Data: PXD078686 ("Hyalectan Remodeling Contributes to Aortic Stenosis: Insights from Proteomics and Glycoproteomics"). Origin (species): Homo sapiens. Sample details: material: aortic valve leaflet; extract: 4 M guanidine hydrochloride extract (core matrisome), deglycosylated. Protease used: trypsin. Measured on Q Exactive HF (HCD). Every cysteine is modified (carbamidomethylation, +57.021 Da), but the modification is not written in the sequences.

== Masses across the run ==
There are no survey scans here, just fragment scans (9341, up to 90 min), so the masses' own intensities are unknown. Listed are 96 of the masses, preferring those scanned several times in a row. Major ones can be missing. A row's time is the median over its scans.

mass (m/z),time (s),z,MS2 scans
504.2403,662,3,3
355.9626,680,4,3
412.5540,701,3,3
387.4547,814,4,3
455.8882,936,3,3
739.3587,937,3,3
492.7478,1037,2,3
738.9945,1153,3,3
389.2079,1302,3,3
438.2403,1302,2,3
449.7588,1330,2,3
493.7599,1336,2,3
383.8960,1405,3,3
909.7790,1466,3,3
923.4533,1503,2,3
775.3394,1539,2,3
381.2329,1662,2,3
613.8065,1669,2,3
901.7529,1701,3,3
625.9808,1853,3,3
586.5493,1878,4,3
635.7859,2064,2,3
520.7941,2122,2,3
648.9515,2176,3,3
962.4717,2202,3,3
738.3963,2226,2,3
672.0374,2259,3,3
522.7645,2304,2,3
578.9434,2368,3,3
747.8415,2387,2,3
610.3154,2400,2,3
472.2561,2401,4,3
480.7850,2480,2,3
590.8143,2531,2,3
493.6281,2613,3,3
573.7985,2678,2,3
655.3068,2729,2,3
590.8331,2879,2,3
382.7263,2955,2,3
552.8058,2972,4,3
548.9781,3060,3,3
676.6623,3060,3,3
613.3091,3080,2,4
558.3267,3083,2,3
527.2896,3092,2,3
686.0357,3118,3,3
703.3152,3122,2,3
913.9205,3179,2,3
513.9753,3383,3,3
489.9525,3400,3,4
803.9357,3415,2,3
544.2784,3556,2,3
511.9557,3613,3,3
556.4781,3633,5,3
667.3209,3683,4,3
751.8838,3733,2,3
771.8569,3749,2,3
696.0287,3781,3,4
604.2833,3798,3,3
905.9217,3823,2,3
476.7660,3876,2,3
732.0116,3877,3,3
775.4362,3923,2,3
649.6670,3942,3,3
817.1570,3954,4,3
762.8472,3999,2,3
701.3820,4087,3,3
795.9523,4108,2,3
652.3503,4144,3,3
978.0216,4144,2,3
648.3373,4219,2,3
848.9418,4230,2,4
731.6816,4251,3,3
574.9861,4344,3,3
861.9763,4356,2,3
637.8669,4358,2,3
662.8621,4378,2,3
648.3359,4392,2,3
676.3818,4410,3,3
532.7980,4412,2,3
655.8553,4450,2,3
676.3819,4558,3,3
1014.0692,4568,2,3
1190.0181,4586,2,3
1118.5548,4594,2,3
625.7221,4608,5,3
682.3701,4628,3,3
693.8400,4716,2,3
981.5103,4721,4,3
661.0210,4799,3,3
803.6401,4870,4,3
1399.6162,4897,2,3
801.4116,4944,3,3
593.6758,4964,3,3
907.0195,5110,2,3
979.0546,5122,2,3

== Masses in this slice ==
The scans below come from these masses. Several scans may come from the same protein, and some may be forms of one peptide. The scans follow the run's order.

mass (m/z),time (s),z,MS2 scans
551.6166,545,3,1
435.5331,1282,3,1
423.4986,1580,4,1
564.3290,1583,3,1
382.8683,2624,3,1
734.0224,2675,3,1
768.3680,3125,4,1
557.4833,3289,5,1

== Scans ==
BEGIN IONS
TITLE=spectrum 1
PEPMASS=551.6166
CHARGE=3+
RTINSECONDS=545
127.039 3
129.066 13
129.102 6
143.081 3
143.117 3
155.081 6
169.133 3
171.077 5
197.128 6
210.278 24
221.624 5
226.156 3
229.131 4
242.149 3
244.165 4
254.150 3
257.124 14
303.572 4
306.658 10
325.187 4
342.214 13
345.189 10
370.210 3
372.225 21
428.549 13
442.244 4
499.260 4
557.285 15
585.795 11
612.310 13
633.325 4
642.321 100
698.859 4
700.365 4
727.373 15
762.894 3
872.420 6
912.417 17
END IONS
Annotation: 642.321 (y11++), 428.549 (y11+++), 698.859 (y12++), 762.894 (y13++), 257.124 (b2+), 370.210 (b3+), 129.102 (y1-H2O+), 633.325 (y11-H2O++), 229.131 (a2+), 342.214 (a3+)
Putative peptide: QQLQMEVKM(ox)LSSSK
How sure: 0.35
Next best: QQLQM(ox)EVKMLSSSK (0.25); something unlisted (0.40)
From: Ski-like protein (SKIL, P12757), if the peptide is right

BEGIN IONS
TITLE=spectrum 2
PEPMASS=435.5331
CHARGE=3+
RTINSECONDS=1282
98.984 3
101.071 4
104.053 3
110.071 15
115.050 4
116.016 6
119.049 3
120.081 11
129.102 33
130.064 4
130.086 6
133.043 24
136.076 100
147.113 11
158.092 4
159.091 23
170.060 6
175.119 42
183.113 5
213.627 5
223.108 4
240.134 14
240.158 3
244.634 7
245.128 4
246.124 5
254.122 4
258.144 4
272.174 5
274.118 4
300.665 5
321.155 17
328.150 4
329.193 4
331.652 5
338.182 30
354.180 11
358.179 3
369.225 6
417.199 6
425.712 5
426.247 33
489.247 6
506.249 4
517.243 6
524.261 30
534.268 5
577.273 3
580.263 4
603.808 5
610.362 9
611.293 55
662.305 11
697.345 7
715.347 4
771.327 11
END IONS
Annotation: 175.119 (y1+), 338.182 (y2+), 524.261 (y3+), 611.293 (y4+), 771.327 (y5+), 534.268 (b5+), 158.092 (y1-NH3+), 321.155 (y2-NH3+), 506.249 (y3-H2O+), 254.122 (y3-NH3++), 240.134 (b2-NH3+), 120.081 (b2-H2O++), 354.180 (b4-NH3+), 517.243 (b5-NH3+), 101.071 (a1+), 115.050 (internal-GG), 246.124 (internal-SW-CO), 274.118 (internal-SW), 133.043 (Imm-C(cam)), 136.076 (Imm-Y), 159.091 (Imm-W)
Putative peptide: QKGGYCSWYR
How sure: 0.99
Next best: none found
From: Metalloproteinase inhibitor 3 (TIMP3, P35625)

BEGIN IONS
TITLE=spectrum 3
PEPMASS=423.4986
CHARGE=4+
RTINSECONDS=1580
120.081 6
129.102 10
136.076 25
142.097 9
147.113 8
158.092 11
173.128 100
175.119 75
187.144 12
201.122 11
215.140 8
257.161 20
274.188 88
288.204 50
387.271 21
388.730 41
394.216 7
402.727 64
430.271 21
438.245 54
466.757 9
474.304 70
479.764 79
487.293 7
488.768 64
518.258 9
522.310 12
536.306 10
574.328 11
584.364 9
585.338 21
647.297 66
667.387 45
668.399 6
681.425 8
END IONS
Annotation: 175.119 (y1+), 274.188 (y2+), 387.271 (y3+), 474.304 (y4+), 667.387 (b6+), 402.727 (b7++), 438.245 (b8++), 488.768 (b9++), 158.092 (y1-NH3+), 257.161 (y2-NH3+), 585.338 (y5-NH3+), 394.216 (b7-NH3++), 479.764 (b9-H2O++), 536.306 (b10-H2O++), 173.128 (internal-SI-CO), 187.144 (internal-TI-CO), 201.122 (internal-SI), 215.140 (internal-TI)
Putative peptide: IVRPSNHATIQSIVR
How sure: 0.99
Next best: none found
From: Growth/differentiation factor 10 (GDF10, P55107)

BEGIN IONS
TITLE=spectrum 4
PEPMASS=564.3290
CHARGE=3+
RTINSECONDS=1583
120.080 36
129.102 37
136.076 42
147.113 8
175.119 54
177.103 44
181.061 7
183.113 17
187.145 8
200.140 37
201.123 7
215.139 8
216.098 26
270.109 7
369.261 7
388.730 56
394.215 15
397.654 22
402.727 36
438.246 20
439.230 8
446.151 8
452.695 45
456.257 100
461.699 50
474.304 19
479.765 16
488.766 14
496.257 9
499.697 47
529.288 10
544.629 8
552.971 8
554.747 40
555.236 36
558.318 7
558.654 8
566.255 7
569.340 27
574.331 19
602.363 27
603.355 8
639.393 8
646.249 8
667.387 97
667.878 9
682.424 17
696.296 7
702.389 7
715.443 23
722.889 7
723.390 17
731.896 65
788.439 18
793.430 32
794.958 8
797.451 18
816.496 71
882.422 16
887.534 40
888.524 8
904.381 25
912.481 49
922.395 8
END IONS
The same neutral mass as scan 3, at another charge and at about the same time. Recurring here: scan 3's b6+, b7++, b8++, b9++, y1+ and y4+.
Annotation: 175.119 (y1+), 474.304 (y4+), 602.363 (y5+), 715.443 (y6+), 816.496 (y7+), 887.534 (y8+), 369.261 (b3+), 667.387 (b6+), 402.727 (b7++), 438.246 (b8++), 488.766 (b9++), 394.215 (b7-NH3++), 479.765 (b9-H2O++), 639.393 (a6+), 558.654 (p-NH3+++)
Putative peptide: IVRPSNHATIQSIVR
How sure: 0.99
Next best: none found
From: Growth/differentiation factor 10 (GDF10, P55107)
Further peaks fit a co-eluting peptide: SQDDIIPPSR (2+, m/z 564.29): 216.098 (b2+), 446.151 (b4+), 456.257 (y4+), 569.340 (y5+), 682.424 (y6+), 797.451 (y7+), 912.481 (y8+)

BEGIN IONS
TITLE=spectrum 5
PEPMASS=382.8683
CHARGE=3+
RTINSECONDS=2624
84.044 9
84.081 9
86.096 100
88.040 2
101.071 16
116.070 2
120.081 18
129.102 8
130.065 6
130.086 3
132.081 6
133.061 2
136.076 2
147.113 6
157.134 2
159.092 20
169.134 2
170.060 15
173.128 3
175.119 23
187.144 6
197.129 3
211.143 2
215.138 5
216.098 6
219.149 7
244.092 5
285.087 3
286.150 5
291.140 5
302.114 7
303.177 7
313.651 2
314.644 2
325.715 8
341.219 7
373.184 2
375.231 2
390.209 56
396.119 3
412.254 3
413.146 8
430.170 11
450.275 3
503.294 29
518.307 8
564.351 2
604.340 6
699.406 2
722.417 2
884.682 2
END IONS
Annotation: 175.119 (y1+), 303.177 (y2+), 390.209 (y3+), 503.294 (y4+), 604.340 (y5+), 302.114 (b2+), 430.170 (b3+), 286.150 (y2-NH3+), 373.184 (y3-NH3+), 413.146 (b3-NH3+), 187.144 (internal-LT-CO), 197.129 (internal-LT-H2O), 215.138 (internal-LT), 216.098 (internal-SQ), 244.092 (internal-DQ), 84.044 (Imm-Q-NH3), 86.096 (Imm-L/I), 88.040 (Imm-D), 101.071 (Imm-Q), 159.092 (Imm-W)
Putative peptide: WDQLTLSQR
How sure: 0.99
Next best: none found
From: Metalloproteinase inhibitor 3 (TIMP3, P35625)

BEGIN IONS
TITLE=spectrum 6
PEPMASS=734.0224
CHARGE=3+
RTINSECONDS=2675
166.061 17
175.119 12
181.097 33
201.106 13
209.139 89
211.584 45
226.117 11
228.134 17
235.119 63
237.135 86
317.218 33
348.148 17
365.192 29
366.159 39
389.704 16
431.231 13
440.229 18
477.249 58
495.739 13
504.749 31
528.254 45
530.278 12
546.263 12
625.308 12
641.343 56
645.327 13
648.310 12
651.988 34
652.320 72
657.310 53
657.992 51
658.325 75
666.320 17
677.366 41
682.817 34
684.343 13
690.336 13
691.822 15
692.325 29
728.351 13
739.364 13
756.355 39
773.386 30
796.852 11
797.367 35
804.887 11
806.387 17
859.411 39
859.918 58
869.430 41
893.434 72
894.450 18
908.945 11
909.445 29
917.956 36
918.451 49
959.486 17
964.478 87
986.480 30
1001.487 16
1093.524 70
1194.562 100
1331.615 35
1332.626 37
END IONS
Annotation: 317.218 (y3+), 477.249 (y4+), 677.366 (y6+), 893.434 (y8+), 964.478 (y9+), 1093.524 (y10+), 1194.562 (y11+), 1331.615 (y12+), 666.320 (y12++), 917.956 (y16++), 986.480 (y17++), 657.992 (y17+++), 366.159 (b3+), 756.355 (b6+), 869.430 (b7+), 657.310 (y12-H2O++), 859.411 (y15-H2O++), 859.918 (y15-NH3++), 908.945 (y16-H2O++), 909.445 (y16-NH3++), 348.148 (b3-H2O+), 796.852 (b14-H2O++), 797.367 (b14-NH3++), 201.106 (a2+), 728.351 (p-NH3+++), 209.139 (internal-HV-CO), 228.134 (internal-VQ), 235.119 (internal-PH), 237.135 (internal-HV), 365.192 (internal-HVQ), 528.254 (internal-HVQY), 625.308 (internal-PHVQY), 658.325 (y17+++ isotope), 918.451 (y16++ isotope), 1332.626 (y12+ isotope)
Putative peptide: MPHVQYIHTEASESLCGLK
How sure: 0.99
Next best: none found
From: Metalloproteinase inhibitor 3 (TIMP3, P35625)

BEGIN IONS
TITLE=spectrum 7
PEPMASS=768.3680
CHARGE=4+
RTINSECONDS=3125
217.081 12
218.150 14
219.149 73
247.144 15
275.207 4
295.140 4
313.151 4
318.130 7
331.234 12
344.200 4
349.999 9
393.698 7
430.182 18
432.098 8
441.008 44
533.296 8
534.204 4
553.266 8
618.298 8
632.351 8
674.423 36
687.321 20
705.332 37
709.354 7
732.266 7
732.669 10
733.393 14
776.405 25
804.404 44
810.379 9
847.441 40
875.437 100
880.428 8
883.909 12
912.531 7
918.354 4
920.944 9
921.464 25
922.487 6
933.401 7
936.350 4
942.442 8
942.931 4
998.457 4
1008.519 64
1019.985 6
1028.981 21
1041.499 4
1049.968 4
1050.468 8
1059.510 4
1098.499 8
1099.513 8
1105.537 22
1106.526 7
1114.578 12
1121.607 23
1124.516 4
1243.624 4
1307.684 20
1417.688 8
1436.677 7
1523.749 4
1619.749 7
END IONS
Annotation: none made
Putative peptide: not identified

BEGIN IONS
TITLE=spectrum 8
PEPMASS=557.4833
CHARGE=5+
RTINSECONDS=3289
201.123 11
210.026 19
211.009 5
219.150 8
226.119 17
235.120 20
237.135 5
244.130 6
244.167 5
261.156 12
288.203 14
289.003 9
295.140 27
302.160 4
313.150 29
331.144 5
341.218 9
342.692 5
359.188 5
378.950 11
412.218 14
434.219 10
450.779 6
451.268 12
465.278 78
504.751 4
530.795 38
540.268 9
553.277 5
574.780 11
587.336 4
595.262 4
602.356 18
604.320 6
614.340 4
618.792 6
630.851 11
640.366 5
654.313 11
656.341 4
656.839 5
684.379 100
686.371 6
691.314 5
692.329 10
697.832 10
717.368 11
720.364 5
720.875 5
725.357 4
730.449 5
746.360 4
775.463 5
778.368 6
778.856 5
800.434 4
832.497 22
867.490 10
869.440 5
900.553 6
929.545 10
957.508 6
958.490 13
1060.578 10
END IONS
Compared with scan 6, this peptide measures about 583.33 Da heavier. Shared peaks include that scan's b7+. Moved by the same mass: scan 6's y3+ to 900.553 (y8+ here), y4+ to 1060.578 (y9+ here).
Annotation: 261.156 (y2+), 602.356 (y5+), 730.449 (y6+), 900.553 (y8+), 450.779 (y8++), 1060.578 (y9+), 530.795 (y9++), 587.336 (y10++), 630.851 (y11++), 869.440 (b7+), 618.792 (b10++), 654.313 (b11++), 697.832 (b12++), 244.130 (y2-NH3+), 686.371 (y12-H2O++), 331.144 (internal-LCG)
Putative peptide: MPHVQYIHTEASESLCGLKLEVNK
How sure: 0.90
Next best: none found
From: Metalloproteinase inhibitor 3 (TIMP3, P35625)

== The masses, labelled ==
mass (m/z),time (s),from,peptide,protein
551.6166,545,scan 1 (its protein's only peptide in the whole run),QQLQMEVKM(ox)LSSSK (only a guess),"SKIL, if the peptide is right (rests on one peptide)"
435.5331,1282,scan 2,QKGGYCSWYR,TIMP3
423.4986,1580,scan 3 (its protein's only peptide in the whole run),IVRPSNHATIQSIVR,GDF10 (rests on one peptide)
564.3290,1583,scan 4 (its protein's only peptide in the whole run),IVRPSNHATIQSIVR,GDF10 (rests on one peptide)
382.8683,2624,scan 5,WDQLTLSQR,TIMP3
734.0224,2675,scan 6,MPHVQYIHTEASESLCGLK,TIMP3
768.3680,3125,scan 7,unknown,-
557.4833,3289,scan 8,MPHVQYIHTEASESLCGLKLEVNK,TIMP3

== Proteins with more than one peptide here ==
- Scans 2, 5, 6 and 8: 4 peptides of Metalloproteinase inhibitor 3 (TIMP3, P35625). These scans cover residues 76-99, 124-132 and 187-196 of its 211 residues.